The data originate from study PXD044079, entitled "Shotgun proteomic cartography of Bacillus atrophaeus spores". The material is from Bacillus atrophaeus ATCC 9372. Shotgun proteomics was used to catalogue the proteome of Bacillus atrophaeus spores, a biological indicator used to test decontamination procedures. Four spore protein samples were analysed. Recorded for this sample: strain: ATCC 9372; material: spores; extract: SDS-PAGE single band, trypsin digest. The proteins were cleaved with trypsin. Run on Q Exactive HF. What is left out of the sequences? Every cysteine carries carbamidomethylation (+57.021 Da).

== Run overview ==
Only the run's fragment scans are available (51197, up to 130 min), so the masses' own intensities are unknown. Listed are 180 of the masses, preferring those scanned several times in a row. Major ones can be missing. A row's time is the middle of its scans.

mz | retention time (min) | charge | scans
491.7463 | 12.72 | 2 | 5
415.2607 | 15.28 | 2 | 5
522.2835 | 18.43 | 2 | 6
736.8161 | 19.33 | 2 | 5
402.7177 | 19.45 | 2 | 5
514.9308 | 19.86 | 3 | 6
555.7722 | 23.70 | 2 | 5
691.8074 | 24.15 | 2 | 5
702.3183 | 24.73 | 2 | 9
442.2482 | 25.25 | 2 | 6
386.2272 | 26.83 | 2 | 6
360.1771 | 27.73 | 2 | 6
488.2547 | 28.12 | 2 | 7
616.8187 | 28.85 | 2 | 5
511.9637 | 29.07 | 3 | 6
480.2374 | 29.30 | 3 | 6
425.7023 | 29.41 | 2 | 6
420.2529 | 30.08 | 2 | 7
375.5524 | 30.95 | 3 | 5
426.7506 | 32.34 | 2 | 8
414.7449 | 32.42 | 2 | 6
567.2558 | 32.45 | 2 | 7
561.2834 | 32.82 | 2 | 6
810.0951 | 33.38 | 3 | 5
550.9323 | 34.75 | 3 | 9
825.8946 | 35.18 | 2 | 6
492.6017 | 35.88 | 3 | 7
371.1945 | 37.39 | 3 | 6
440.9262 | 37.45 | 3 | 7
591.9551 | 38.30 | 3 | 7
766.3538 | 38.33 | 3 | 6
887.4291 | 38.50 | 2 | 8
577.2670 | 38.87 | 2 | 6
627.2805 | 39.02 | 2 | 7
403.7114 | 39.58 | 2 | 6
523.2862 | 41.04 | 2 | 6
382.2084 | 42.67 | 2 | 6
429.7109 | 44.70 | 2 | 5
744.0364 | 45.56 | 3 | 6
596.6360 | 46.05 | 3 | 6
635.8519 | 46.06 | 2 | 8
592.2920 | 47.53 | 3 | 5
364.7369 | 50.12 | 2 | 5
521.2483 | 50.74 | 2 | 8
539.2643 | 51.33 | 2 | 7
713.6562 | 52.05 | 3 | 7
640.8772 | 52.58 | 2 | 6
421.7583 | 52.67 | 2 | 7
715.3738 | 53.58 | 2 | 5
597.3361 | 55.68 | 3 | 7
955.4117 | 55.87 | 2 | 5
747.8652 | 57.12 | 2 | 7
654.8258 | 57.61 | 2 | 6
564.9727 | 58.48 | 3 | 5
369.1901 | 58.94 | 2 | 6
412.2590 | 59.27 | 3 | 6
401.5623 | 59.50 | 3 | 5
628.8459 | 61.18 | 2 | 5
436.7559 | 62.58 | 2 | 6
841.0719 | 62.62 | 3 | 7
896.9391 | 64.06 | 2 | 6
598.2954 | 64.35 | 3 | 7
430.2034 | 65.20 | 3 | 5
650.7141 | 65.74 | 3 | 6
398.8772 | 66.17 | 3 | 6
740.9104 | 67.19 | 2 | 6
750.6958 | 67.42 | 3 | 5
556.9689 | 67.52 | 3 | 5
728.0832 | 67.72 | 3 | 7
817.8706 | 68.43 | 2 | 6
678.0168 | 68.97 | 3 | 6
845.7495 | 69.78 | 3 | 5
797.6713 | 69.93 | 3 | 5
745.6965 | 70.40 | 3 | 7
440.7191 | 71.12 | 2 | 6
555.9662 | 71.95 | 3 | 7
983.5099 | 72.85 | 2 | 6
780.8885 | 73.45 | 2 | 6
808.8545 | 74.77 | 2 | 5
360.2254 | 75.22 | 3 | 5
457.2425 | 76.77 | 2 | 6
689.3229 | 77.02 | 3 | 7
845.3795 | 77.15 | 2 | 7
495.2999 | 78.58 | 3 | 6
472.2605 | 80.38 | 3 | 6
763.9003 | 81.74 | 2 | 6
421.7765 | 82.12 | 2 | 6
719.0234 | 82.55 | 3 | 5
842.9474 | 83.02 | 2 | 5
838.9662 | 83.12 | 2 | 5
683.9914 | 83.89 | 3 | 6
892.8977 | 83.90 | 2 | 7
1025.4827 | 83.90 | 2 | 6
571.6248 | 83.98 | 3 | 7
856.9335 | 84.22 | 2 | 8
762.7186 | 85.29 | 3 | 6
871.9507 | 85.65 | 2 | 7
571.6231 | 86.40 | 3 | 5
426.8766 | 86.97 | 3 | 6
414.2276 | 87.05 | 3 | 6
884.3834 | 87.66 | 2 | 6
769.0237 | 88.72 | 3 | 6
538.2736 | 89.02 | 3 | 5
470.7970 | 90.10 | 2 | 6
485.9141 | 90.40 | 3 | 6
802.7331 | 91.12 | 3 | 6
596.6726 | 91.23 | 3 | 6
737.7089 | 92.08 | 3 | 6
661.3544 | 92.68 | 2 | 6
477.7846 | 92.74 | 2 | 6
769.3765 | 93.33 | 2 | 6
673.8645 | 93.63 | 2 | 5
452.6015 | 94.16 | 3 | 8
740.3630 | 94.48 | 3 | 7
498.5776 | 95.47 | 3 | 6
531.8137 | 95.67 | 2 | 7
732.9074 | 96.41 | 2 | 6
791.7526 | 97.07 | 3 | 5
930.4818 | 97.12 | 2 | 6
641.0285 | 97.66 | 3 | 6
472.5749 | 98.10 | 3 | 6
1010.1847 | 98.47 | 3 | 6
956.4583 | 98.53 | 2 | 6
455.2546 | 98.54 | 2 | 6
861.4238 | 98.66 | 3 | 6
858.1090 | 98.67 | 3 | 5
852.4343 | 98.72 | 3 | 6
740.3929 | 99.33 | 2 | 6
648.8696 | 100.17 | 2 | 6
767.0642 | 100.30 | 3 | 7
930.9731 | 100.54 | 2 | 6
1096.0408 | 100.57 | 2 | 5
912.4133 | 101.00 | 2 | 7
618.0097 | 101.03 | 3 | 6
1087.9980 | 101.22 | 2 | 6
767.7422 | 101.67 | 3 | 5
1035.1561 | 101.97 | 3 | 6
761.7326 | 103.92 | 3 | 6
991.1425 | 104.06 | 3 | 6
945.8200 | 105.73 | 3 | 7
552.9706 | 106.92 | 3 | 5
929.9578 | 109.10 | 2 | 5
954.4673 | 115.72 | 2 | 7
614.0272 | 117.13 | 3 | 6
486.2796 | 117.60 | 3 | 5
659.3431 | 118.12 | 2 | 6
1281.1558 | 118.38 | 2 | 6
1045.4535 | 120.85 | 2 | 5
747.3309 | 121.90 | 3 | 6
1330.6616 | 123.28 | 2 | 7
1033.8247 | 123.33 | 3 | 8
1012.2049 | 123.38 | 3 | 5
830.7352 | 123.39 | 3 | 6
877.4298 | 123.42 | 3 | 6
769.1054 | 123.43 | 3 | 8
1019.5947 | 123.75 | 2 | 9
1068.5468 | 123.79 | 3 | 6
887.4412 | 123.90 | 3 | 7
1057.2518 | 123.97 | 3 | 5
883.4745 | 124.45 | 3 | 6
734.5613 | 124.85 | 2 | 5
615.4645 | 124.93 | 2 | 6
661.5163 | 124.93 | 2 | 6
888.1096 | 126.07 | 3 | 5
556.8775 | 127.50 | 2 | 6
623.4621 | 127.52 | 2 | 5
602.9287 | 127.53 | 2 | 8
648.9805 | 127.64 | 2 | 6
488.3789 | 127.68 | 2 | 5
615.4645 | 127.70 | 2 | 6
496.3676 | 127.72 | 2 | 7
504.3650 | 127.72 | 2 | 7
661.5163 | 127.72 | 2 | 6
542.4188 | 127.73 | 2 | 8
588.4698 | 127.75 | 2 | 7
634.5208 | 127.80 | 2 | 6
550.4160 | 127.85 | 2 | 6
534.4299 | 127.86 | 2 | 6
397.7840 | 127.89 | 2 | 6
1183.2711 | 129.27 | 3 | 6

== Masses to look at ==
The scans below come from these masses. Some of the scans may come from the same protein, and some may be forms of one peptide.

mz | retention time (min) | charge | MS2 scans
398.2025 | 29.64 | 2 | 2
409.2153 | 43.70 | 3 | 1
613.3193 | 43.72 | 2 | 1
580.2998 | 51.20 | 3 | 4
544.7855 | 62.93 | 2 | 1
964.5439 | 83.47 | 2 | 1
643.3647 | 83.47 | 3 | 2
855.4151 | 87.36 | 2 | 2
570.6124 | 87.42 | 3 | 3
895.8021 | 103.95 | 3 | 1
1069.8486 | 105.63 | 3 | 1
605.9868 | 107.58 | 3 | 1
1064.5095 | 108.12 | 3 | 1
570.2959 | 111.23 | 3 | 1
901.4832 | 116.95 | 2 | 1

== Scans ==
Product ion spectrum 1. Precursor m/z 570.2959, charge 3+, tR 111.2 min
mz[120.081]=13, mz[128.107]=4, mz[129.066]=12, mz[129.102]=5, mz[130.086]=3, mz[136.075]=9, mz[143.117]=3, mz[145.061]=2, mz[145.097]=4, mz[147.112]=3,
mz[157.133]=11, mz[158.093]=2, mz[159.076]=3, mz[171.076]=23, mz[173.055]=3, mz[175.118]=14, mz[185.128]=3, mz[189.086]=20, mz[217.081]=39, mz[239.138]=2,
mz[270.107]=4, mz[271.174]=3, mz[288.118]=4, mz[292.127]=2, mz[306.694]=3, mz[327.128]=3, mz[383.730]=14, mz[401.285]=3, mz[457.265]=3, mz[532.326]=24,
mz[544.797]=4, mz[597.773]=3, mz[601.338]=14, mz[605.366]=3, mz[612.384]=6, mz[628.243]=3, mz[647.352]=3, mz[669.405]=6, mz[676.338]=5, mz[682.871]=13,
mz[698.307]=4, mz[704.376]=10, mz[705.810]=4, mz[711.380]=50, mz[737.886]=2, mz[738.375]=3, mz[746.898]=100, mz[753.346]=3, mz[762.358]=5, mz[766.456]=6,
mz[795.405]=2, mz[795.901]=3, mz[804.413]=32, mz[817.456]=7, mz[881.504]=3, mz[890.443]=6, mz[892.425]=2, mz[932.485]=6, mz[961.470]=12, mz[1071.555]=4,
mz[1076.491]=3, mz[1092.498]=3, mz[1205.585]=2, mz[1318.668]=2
Hits:
  TDAGYIRDLGDMLLR [confident]
From: DinB-like domain-containing protein (BATR1942_00360, A0ABN3Z8P8)
Identified fragments: int AG = 129.066, immonium Y = 136.075, int GD-CO = 145.061, y1-NH3 = 158.093, int GD = 173.055, y1 = 175.118, a2 = 189.086, b2 = 217.081, b3-H2O = 270.107, y2-NH3 = 271.174, b3 = 288.118, int AGY = 292.127, b4-H2O = 327.128, y3 = 401.285, y4 = 532.326, y9²⁺ = 544.797, y10²⁺ = 601.338, y5 = 647.352, y11²⁺ = 682.871, y6 = 704.376, y12²⁺ = 711.380, y13-H2O²⁺ = 737.886, y13²⁺ = 746.898, y14-H2O²⁺ = 795.405, y14-NH3²⁺ = 795.901, y14²⁺ = 804.413, y7 = 817.456, y8 = 932.485, y9-NH3 = 1071.555

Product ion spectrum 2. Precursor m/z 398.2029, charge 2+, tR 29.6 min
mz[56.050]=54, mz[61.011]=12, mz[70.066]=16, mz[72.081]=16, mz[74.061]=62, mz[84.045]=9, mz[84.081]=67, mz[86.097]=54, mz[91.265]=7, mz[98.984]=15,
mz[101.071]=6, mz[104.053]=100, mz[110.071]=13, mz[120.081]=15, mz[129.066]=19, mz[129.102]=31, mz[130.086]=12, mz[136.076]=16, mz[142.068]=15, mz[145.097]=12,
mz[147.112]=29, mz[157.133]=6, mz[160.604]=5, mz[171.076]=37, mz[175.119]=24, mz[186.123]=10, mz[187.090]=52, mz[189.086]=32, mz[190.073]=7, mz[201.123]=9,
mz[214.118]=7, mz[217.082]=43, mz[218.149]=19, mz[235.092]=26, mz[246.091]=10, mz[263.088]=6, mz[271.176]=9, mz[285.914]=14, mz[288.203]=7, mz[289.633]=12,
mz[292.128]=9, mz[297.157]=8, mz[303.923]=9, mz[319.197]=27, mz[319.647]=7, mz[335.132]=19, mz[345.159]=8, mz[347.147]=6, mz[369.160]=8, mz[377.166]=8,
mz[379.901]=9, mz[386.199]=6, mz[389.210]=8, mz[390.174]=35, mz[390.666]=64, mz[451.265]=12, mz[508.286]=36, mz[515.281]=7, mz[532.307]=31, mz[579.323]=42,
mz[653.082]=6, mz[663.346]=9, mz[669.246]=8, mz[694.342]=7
Hits:
  TDAGYIR [confident]
From: DinB-like domain-containing protein (BATR1942_00360, A0ABN3Z8P8)
Identified fragments: a1 = 74.061, immonium L/I = 86.097, immonium Y = 136.076, y1 = 175.119, a2 = 189.086, b2 = 217.082, y2-NH3 = 271.176, y2 = 288.203, int AGY = 292.128, y3 = 451.265, y4 = 508.286, y5 = 579.323, y6 = 694.342

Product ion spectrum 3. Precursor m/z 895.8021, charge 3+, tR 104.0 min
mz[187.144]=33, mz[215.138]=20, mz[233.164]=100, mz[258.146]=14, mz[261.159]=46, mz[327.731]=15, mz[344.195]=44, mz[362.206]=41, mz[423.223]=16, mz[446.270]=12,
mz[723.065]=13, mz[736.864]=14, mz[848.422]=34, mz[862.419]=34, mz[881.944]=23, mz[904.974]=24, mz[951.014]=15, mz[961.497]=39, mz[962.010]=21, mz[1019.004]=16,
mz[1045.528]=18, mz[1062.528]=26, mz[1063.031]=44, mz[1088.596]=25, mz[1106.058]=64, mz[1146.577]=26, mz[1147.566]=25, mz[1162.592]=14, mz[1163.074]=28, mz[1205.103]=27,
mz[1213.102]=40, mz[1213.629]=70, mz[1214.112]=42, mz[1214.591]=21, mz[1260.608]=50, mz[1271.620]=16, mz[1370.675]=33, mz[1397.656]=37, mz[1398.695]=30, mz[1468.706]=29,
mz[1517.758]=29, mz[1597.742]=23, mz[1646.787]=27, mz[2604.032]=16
Hits:
  FITLSSDLIVQAHNGQVSEEAASIR [confident]
From: Nitric-oxide reductase (BATR1942_08365, A0ABM5LXN6)
Identified fragments: int IT-CO = 187.144, int IT = 215.138, a2 = 233.164, b2 = 261.159, b3-H2O = 344.195, b3 = 362.206, y4 = 446.270, y16²⁺ = 848.422, y8 = 862.419, y17²⁺ = 904.974, y9 = 961.497, y19²⁺ = 1019.004, y20²⁺ = 1062.528, y20²⁺ iso1 = 1063.031, y21²⁺ = 1106.058, y11 = 1146.577, b22-NH3²⁺ = 1147.566, y22²⁺ = 1162.592, y23²⁺ = 1213.102, y12 = 1260.608, y13 = 1397.656, y14 = 1468.706

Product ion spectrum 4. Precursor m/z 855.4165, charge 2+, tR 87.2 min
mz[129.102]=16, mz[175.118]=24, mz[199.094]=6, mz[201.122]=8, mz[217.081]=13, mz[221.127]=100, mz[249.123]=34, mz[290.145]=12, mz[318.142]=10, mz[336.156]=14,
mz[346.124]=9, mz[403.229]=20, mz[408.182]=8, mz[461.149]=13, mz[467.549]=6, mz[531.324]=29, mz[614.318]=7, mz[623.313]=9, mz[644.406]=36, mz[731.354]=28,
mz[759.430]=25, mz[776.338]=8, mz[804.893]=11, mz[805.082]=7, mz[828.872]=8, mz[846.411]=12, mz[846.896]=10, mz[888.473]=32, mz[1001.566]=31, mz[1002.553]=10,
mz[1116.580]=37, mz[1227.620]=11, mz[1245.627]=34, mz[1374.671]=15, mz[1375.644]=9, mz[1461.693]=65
Hits:
  TFSEEDLEDIKIDR [confident]
From: DinB-like domain-containing protein (BATR1942_00360, A0ABN3Z8P8)
Identified fragments: y1 = 175.118, int SE = 217.081, a2 = 221.127, b2 = 249.123, y2 = 290.145, b3-H2O = 318.142, b3 = 336.156, int SEE = 346.124, y3 = 403.229, int SEED = 461.149, y4 = 531.324, y10-H2O²⁺ = 614.318, y10²⁺ = 623.313, y5 = 644.406, y12²⁺ = 731.354, y6 = 759.430, y13²⁺ = 804.893, parent-H2O²⁺ = 846.411, parent-NH3²⁺ = 846.896, y7 = 888.473, y8 = 1001.566, y9 = 1116.580, y10-H2O = 1227.620, y10 = 1245.627, y11 = 1374.671, y12 = 1461.693

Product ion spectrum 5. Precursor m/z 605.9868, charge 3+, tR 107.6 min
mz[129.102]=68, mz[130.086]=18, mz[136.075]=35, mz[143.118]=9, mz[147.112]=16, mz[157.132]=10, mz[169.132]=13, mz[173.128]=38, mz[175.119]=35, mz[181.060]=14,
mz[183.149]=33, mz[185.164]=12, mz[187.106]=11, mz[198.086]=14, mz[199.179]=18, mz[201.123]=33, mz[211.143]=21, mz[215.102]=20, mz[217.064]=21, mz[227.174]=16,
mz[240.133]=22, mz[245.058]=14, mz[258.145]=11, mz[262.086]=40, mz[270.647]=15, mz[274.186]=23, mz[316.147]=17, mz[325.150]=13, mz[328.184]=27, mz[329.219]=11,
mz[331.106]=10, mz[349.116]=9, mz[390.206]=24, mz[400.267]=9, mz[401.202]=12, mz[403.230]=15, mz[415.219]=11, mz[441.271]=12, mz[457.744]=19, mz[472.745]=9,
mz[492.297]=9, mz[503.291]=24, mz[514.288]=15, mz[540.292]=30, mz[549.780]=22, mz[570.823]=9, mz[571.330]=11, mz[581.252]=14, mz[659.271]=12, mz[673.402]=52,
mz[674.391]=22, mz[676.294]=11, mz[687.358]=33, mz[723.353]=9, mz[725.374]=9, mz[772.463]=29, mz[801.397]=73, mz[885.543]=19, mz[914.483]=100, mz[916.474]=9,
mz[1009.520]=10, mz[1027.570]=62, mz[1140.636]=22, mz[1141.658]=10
Hits:
  M(+15.99)NSIDVIILNFHEVR [confident]
From: DinB-like domain-containing protein (BATR1942_00360, A0ABN3Z8P8)
Identified fragments: y1 = 175.119, b2-CH4SO = 198.086, b2-NH3 = 245.058, b2 = 262.086, y4²⁺ = 270.647, y2 = 274.186, int SID = 316.147, int IDV = 328.184, b3-H2O = 331.106, b3 = 349.116, y6²⁺ = 401.202, y3 = 403.230, int SIDV = 415.219, int IDVI = 441.271, y7²⁺ = 457.744, y8²⁺ = 514.288, y4 = 540.292, y9²⁺ = 570.823, y9²⁺ iso1 = 571.330, b6-NH3 = 659.271, b6 = 676.294, y5 = 687.358, y6 = 801.397, y7 = 914.483, y8 = 1027.570, y9 = 1140.636

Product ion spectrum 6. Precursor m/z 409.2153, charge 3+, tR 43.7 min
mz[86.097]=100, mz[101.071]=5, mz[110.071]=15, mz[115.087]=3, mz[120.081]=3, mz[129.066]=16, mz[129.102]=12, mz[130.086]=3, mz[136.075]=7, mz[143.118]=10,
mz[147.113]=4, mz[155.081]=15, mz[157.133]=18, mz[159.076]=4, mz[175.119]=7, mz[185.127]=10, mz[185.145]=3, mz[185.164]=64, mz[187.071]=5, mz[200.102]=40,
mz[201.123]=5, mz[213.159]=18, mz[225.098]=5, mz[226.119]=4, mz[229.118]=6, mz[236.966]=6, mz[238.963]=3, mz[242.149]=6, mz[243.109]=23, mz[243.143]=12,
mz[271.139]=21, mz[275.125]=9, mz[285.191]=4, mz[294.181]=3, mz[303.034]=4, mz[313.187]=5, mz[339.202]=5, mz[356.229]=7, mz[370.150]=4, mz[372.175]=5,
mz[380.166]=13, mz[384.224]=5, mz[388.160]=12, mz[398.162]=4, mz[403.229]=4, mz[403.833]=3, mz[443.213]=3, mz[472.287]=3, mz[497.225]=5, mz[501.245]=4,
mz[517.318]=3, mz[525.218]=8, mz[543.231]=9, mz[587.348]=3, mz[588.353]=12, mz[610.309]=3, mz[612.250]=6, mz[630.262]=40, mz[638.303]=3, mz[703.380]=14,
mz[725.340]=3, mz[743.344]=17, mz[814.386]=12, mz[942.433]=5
Hits:
  VLAGAAISYHHS [confident]
From: Amidohydrolase (BATR1942_02665, A0ABN3Z694)
Identified fragments: immonium L/I = 86.097, int AG-CO = 101.071, immonium H = 110.071, int AG = 129.066, immonium Y = 136.075, int LA-CO = 157.133, int LA = 185.127, a2 = 185.164, int AGA = 200.102, int IS = 201.123, b2 = 213.159, y2-H2O = 225.098, int LAG = 242.149, y2 = 243.109, int AGAA = 271.139, int HH = 275.125, int LAGA = 313.187, int SYH-H2O = 370.150, y6²⁺ = 372.175, y3 = 380.166, int SYH = 388.160, y8²⁺ = 443.213, int ISYH = 501.245, y4-H2O = 525.218, y4 = 543.231, y5-H2O = 612.250, y5 = 630.262, y6-H2O = 725.340, y6 = 743.344, y7 = 814.386, y9 = 942.433

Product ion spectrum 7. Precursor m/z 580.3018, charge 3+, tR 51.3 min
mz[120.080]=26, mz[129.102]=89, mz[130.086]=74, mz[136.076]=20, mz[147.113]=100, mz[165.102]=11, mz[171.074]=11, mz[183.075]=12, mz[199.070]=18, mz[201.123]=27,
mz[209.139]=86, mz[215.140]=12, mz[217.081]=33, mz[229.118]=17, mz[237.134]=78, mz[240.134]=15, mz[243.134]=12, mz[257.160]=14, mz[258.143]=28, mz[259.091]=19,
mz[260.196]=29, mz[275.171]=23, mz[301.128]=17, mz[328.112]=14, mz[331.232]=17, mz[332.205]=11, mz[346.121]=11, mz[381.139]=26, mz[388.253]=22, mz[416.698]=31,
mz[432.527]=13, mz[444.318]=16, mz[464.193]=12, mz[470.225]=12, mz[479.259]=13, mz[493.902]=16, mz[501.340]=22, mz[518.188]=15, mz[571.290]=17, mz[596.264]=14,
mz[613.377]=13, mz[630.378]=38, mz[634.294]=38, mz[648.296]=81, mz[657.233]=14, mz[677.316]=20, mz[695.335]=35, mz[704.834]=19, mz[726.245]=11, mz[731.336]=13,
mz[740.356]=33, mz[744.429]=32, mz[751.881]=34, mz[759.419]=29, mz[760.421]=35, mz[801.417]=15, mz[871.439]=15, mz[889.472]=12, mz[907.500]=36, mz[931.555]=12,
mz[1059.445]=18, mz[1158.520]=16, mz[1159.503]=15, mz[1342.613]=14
Hits:
  HVLESEHYYHLAIK [confident]
From: DinB-like domain-containing protein (BATR1942_00360, A0ABN3Z8P8)
Identified fragments: y1-H2O = 129.102, y1-NH3 = 130.086, immonium Y = 136.076, y1 = 147.113, int ES-H2O = 199.070, a2 = 209.139, int LE-CO = 215.140, int ES = 217.081, b2 = 237.134, b4²⁺ = 240.134, int LE = 243.134, y2 = 260.196, int HY = 301.128, int ESE-H2O = 328.112, y3 = 331.232, b3-H2O = 332.205, int ESE = 346.121, b7²⁺ = 416.698, y4 = 444.318, int HYY = 464.193, b4 = 479.259, b10²⁺ = 648.296, b6-H2O = 677.316, b6 = 695.335, b11²⁺ = 704.834, b12-H2O²⁺ = 731.336, b12²⁺ = 740.356, y6 = 744.429, y12²⁺ = 751.881, y13²⁺ = 801.417, y7 = 907.500, b9 = 1158.520

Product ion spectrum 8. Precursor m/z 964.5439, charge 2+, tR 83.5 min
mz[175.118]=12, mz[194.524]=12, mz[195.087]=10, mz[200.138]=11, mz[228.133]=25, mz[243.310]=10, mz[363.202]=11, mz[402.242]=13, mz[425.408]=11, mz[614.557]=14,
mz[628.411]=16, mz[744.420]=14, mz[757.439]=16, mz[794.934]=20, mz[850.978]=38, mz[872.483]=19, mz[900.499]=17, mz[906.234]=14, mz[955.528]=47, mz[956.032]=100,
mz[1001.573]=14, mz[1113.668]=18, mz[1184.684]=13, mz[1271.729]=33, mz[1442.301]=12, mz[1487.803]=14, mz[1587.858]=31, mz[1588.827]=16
Hits:
  QVLTSQSALKDELLINR [confident]
From: Nitric-oxide reductase (BATR1942_08365, A0ABM5LXN6)
Identified fragments: y1 = 175.118, a2 = 200.138, b2 = 228.133, y3 = 402.242, y5 = 628.411, y15²⁺ = 850.978, y7 = 872.483, y16²⁺ = 900.499, parent-H2O²⁺ = 955.528, parent-NH3²⁺ = 956.032, y9 = 1113.668, y10 = 1184.684, y11 = 1271.729, y14 = 1587.858

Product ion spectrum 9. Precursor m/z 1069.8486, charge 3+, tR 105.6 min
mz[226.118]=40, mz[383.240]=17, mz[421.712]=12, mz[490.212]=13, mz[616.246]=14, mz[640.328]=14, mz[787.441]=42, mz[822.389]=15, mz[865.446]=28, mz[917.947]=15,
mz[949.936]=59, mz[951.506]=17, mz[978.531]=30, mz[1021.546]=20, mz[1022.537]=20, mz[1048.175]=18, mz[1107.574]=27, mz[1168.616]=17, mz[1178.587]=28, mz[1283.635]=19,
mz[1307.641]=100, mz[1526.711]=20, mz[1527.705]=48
Hits:
  ITEGVEHVIEAEPQM(+15.99)GGEDFAYYLQHVK with an M+2 precursor [probable]
From: Amidohydrolase (BATR1942_02665, A0ABN3Z694)
Identified fragments: int PQ = 226.118, y3 = 383.240, y6 = 787.441, b8 = 865.446, y16²⁺ = 949.936, b9 = 978.531, y8 = 1021.546, b10 = 1107.574, y9 = 1168.616, b11 = 1178.587, y10 = 1283.635, b12 = 1307.641, y13 = 1526.711, y13 iso1 = 1527.705

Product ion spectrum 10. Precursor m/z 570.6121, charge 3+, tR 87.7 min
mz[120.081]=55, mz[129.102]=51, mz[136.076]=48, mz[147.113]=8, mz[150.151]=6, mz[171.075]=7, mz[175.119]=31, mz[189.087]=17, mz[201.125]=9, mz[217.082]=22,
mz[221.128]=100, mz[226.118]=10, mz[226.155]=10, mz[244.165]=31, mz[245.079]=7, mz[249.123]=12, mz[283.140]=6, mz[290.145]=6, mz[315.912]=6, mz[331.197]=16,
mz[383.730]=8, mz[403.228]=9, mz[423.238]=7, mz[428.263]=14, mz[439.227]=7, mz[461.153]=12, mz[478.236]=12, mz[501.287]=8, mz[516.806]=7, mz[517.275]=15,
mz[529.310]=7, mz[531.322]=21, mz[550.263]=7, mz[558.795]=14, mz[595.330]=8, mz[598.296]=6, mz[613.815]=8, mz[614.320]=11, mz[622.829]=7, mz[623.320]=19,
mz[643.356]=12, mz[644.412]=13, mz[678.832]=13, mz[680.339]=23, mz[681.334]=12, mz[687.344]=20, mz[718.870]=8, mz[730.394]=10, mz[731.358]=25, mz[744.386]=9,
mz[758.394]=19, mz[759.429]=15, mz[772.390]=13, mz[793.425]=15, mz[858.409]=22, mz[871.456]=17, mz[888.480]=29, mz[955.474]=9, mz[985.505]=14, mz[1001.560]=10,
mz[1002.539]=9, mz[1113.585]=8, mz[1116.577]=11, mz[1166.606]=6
The same neutral mass as scan 4, at another charge and at about the same time. The peaks in common include that scan's y4, y5, y6, y7, y8, y9, y10²⁺ and y12²⁺.
Hits:
  TFSEEDLEDIKIDR [confident]
From: DinB-like domain-containing protein (BATR1942_00360, A0ABN3Z8P8)
Identified fragments: immonium F = 120.081, y1 = 175.119, int SE-CO = 189.087, int SE = 217.082, a2 = 221.128, b2 = 249.123, y2 = 290.145, y3 = 403.228, int SEED = 461.153, y8²⁺ = 501.287, y4 = 531.322, y9²⁺ = 558.795, y10-H2O²⁺ = 614.320, y10²⁺ = 623.320, y5 = 644.412, y11-H2O²⁺ = 678.832, y12²⁺ = 731.358, y6 = 759.429, y7-NH3 = 871.456, y7 = 888.480, y8 = 1001.560, y9 = 1116.577

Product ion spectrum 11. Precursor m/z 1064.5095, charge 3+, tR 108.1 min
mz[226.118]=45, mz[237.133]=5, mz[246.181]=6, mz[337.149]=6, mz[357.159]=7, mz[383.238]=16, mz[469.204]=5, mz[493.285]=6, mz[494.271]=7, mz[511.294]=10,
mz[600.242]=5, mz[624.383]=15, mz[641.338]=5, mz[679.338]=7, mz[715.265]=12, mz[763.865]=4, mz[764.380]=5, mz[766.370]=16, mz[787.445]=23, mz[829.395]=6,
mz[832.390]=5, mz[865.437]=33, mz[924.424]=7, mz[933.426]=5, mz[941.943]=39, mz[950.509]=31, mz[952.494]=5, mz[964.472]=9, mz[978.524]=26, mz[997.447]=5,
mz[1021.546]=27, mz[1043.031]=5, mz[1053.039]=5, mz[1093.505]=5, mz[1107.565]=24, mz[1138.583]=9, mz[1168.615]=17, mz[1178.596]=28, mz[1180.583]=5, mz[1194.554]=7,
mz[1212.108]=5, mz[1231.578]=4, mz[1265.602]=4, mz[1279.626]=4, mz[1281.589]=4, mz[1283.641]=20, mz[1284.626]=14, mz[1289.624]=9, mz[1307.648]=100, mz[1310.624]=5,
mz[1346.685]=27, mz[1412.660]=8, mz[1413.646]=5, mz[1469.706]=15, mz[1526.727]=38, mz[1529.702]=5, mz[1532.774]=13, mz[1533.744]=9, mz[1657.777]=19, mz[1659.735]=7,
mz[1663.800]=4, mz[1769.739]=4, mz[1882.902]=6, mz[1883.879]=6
Hits:
  ITEGVEHVIEAEPQMGGEDFAYYLQHVK with an M+2 precursor [confident]
From: Amidohydrolase (BATR1942_02665, A0ABN3Z694)
Identified fragments: int PQ = 226.118, int HV = 237.133, y2 = 246.181, int PQM = 357.159, y3 = 383.238, y4-H2O = 493.285, y4-NH3 = 494.271, y4 = 511.294, int PQMGGE = 600.242, y5 = 624.383, y13²⁺ = 763.865, b7 = 766.370, y6 = 787.445, y14²⁺ = 829.395, b8 = 865.437, y16-NH3²⁺ = 933.426, y16²⁺ = 941.943, y7 = 950.509, b9 = 978.524, y17-H2O²⁺ = 997.447, y8 = 1021.546, b10 = 1107.565, y9 = 1168.615, b11 = 1178.596, y10 = 1283.641, b12-H2O = 1289.624, b12 = 1307.648, y12 = 1469.706, y13 = 1526.727, y27-H2O²⁺ = 1529.702, b14 = 1532.774, y14 = 1657.777, b15 = 1663.800, y16 = 1882.902

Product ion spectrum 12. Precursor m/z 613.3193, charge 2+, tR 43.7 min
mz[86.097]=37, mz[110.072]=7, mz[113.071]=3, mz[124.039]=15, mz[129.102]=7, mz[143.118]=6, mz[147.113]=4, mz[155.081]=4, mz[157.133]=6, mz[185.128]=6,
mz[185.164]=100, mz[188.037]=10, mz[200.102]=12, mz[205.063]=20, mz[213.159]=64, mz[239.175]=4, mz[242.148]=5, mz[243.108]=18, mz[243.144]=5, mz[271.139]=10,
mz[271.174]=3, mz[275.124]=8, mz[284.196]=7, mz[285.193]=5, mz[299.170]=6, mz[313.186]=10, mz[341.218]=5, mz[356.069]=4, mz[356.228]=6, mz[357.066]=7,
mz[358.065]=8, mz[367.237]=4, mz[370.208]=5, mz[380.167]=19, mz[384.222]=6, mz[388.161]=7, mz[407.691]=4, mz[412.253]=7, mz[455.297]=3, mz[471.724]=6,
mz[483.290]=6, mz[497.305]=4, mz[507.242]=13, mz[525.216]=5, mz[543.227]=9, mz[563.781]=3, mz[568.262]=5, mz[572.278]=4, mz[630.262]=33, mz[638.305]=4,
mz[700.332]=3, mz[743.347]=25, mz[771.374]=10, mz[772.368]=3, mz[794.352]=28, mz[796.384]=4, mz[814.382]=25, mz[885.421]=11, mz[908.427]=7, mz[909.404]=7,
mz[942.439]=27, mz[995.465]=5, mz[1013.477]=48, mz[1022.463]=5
The same neutral mass as scan 6, at another charge and at about the same time. Recurring here: scan 6's b2, y2, y3, y4, y5, y6, y7 and y9.
Hits:
  VLAGAAISYHHS [confident]
From: Amidohydrolase (BATR1942_02665, A0ABN3Z694)
Identified fragments: immonium L/I = 86.097, immonium H = 110.072, int LA-CO = 157.133, int LA = 185.128, a2 = 185.164, int AGA = 200.102, b2 = 213.159, int LAG = 242.148, y2 = 243.108, int AGAA = 271.139, int HH = 275.124, b3 = 284.196, int LAGA = 313.186, b4 = 341.218, y3 = 380.167, int SYH = 388.161, y7²⁺ = 407.691, b5 = 412.253, a6 = 455.297, y9²⁺ = 471.724, b6 = 483.290, y10²⁺ = 507.242, y4-H2O = 525.216, y4 = 543.227, y11²⁺ = 563.781, y5 = 630.262, y6 = 743.347, y7 = 814.382, y8 = 885.421, y9 = 942.439, y10-H2O = 995.465, y10 = 1013.477

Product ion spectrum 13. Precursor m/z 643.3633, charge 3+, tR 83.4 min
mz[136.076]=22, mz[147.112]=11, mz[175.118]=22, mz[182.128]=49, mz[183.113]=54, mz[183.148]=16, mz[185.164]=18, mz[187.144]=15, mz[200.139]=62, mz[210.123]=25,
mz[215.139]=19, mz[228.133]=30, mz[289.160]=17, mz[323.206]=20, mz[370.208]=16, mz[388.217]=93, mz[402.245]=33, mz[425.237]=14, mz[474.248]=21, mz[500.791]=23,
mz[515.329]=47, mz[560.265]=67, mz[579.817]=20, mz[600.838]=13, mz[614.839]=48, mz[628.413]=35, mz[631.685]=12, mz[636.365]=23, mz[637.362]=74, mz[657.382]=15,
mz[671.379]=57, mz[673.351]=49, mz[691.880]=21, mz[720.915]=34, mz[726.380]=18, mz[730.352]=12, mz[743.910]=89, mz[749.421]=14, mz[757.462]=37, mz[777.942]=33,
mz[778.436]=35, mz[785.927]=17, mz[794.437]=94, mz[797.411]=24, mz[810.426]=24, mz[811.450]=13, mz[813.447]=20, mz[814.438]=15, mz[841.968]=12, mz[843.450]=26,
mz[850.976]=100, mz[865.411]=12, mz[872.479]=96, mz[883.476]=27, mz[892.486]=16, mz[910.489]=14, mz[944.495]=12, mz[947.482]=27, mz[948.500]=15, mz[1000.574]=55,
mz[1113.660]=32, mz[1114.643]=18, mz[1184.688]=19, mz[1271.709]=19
The same neutral mass as scan 8, in a different charge state and at about the same time. The peaks in common include that scan's b2, y1, y3, y5, y7, y9, y10 and y15²⁺.
Hits:
  QVLTSQSALKDELLINR [confident]
From: Nitric-oxide reductase (BATR1942_08365, A0ABM5LXN6)
Identified fragments: y1 = 175.118, int LT-CO = 187.144, a2 = 200.139, b2-H2O = 210.123, int LT = 215.139, b2 = 228.133, y2 = 289.160, b3-H2O = 323.206, y3 = 402.245, b4-NH3 = 425.237, y8²⁺ = 500.791, y4 = 515.329, y5 = 628.413, y11²⁺ = 636.365, parent-H2O³⁺ = 637.362, y12-NH3²⁺ = 691.880, b7-H2O = 726.380, y13²⁺ = 743.910, y14-NH3²⁺ = 785.927, y14²⁺ = 794.437, b8-H2O = 797.411, b15-H2O²⁺ = 811.450, y15-H2O²⁺ = 841.968, y15²⁺ = 850.976, y7 = 872.479, b9-H2O = 910.489, y8 = 1000.574, y9 = 1113.660, y10 = 1184.688

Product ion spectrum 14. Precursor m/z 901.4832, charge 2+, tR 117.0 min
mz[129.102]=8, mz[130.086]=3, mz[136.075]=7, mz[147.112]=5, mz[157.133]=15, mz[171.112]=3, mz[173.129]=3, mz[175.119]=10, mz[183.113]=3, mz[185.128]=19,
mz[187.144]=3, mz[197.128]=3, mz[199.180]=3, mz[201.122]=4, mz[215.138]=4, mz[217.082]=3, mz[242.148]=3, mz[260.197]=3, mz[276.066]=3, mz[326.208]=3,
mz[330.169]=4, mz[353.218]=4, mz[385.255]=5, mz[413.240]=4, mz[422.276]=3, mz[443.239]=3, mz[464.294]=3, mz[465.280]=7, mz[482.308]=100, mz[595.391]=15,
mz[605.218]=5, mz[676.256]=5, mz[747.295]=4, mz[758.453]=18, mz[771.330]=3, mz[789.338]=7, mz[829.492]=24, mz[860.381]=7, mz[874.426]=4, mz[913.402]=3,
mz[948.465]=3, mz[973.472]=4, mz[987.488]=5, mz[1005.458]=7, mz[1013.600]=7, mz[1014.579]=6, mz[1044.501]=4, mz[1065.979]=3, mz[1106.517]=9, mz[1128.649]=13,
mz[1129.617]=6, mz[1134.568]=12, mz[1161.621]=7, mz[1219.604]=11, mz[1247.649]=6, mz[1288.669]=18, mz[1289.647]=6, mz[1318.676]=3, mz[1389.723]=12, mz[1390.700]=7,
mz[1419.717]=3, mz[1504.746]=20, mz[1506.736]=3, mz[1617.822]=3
Hits:
  ALIDTCDLAAYIPPLR [confident]
From: Nitric-oxide reductase (BATR1942_08365, A0ABM5LXN6)
Identified fragments: immonium Y = 136.075, a2 = 157.133, y1 = 175.119, b2 = 185.128, int DT = 217.082, int CD = 276.066, y3 = 385.255, b4 = 413.240, y4-H2O = 464.294, y4-NH3 = 465.280, y4 = 482.308, y5 = 595.391, y6 = 758.453, b7-H2O = 771.330, b7 = 789.338, y7 = 829.492, b9 = 973.472, y9 = 1013.600, b10 = 1044.501, y10 = 1128.649, y11 = 1288.669, y12 = 1389.723, y13 = 1504.746, y14 = 1617.822

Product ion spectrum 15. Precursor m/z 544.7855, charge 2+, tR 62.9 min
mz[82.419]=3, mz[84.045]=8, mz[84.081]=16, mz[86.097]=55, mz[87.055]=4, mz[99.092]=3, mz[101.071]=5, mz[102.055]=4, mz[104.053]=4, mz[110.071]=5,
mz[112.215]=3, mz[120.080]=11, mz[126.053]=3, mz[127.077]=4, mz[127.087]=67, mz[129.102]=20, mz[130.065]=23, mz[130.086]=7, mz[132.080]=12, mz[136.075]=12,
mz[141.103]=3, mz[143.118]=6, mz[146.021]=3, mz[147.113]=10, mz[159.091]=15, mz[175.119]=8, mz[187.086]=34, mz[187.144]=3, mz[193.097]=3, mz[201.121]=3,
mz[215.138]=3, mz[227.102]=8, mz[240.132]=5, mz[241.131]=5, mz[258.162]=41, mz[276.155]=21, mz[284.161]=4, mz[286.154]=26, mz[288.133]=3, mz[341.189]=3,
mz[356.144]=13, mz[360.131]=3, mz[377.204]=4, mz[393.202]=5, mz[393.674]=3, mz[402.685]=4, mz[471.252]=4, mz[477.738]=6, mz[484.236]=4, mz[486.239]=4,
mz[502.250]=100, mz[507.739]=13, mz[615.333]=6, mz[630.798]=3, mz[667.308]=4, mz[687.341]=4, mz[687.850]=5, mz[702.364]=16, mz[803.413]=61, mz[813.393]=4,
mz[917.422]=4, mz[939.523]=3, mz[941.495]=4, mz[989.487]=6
Hits:
  VWTSIPEEK [confident]
From: DinB-like domain-containing protein (BATR1942_00360, A0ABN3Z8P8)
Identified fragments: immonium E-H2O = 84.045, immonium K-NH3 = 84.081, immonium L/I = 86.097, immonium E = 102.055, y1-H2O = 129.102, y1-NH3 = 130.086, y1 = 147.113, immonium W = 159.091, int SI = 201.121, int PE = 227.102, a2 = 258.162, y2 = 276.155, b2 = 286.154, int WT = 288.133, int PEE = 356.144, y7-H2O²⁺ = 393.202, y4-H2O = 484.236, y8-H2O²⁺ = 486.239, y4 = 502.250, y5 = 615.333, y6 = 702.364, y7 = 803.413, y8 = 989.487

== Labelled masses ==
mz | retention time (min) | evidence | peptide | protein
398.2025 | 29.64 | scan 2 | TDAGYIR | DinB-like domain-containing protein (A0ABN3Z8P8)
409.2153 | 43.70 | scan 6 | VLAGAAISYHHS | Amidohydrolase (A0ABN3Z694)
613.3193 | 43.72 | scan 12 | VLAGAAISYHHS | Amidohydrolase (A0ABN3Z694)
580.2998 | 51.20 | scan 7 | HVLESEHYYHLAIK | DinB-like domain-containing protein (A0ABN3Z8P8)
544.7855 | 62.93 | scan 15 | VWTSIPEEK | DinB-like domain-containing protein (A0ABN3Z8P8)
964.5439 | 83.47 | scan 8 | QVLTSQSALKDELLINR | Nitric-oxide reductase (A0ABM5LXN6)
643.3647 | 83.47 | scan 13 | QVLTSQSALKDELLINR | Nitric-oxide reductase (A0ABM5LXN6)
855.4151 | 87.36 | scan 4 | TFSEEDLEDIKIDR | DinB-like domain-containing protein (A0ABN3Z8P8)
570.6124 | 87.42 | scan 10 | TFSEEDLEDIKIDR | DinB-like domain-containing protein (A0ABN3Z8P8)
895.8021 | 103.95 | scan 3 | FITLSSDLIVQAHNGQVSEEAASIR | Nitric-oxide reductase (A0ABM5LXN6)
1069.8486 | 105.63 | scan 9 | ITEGVEHVIEAEPQM(+15.99)GGEDFAYYLQHVK with an M+2 precursor | Amidohydrolase (A0ABN3Z694)
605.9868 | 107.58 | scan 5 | M(+15.99)NSIDVIILNFHEVR | DinB-like domain-containing protein (A0ABN3Z8P8)
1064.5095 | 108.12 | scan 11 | ITEGVEHVIEAEPQMGGEDFAYYLQHVK with an M+2 precursor | Amidohydrolase (A0ABN3Z694)
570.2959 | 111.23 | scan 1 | TDAGYIRDLGDMLLR | DinB-like domain-containing protein (A0ABN3Z8P8)
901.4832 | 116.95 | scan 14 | ALIDTCDLAAYIPPLR | Nitric-oxide reductase (A0ABM5LXN6)

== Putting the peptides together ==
- Scans 1, 2, 4, 5, 7, 10 and 15: 6 peptides of DinB-like domain-containing protein (BATR1942_00360, A0ABN3Z8P8). These scans cover residues 1-15, 21-29, 47-60 and 100-128 of its 156 residues.
- Scans 3, 8, 13 and 14: 3 peptides of Nitric-oxide reductase (BATR1942_08365, A0ABM5LXN6). These scans cover residues 211-268 of its 296 residues.
- Scans 6, 9, 11 and 12: 2 peptides of Amidohydrolase (BATR1942_02665, A0ABN3Z694). These scans cover residues 321-348 and 385-396 of its 396 residues.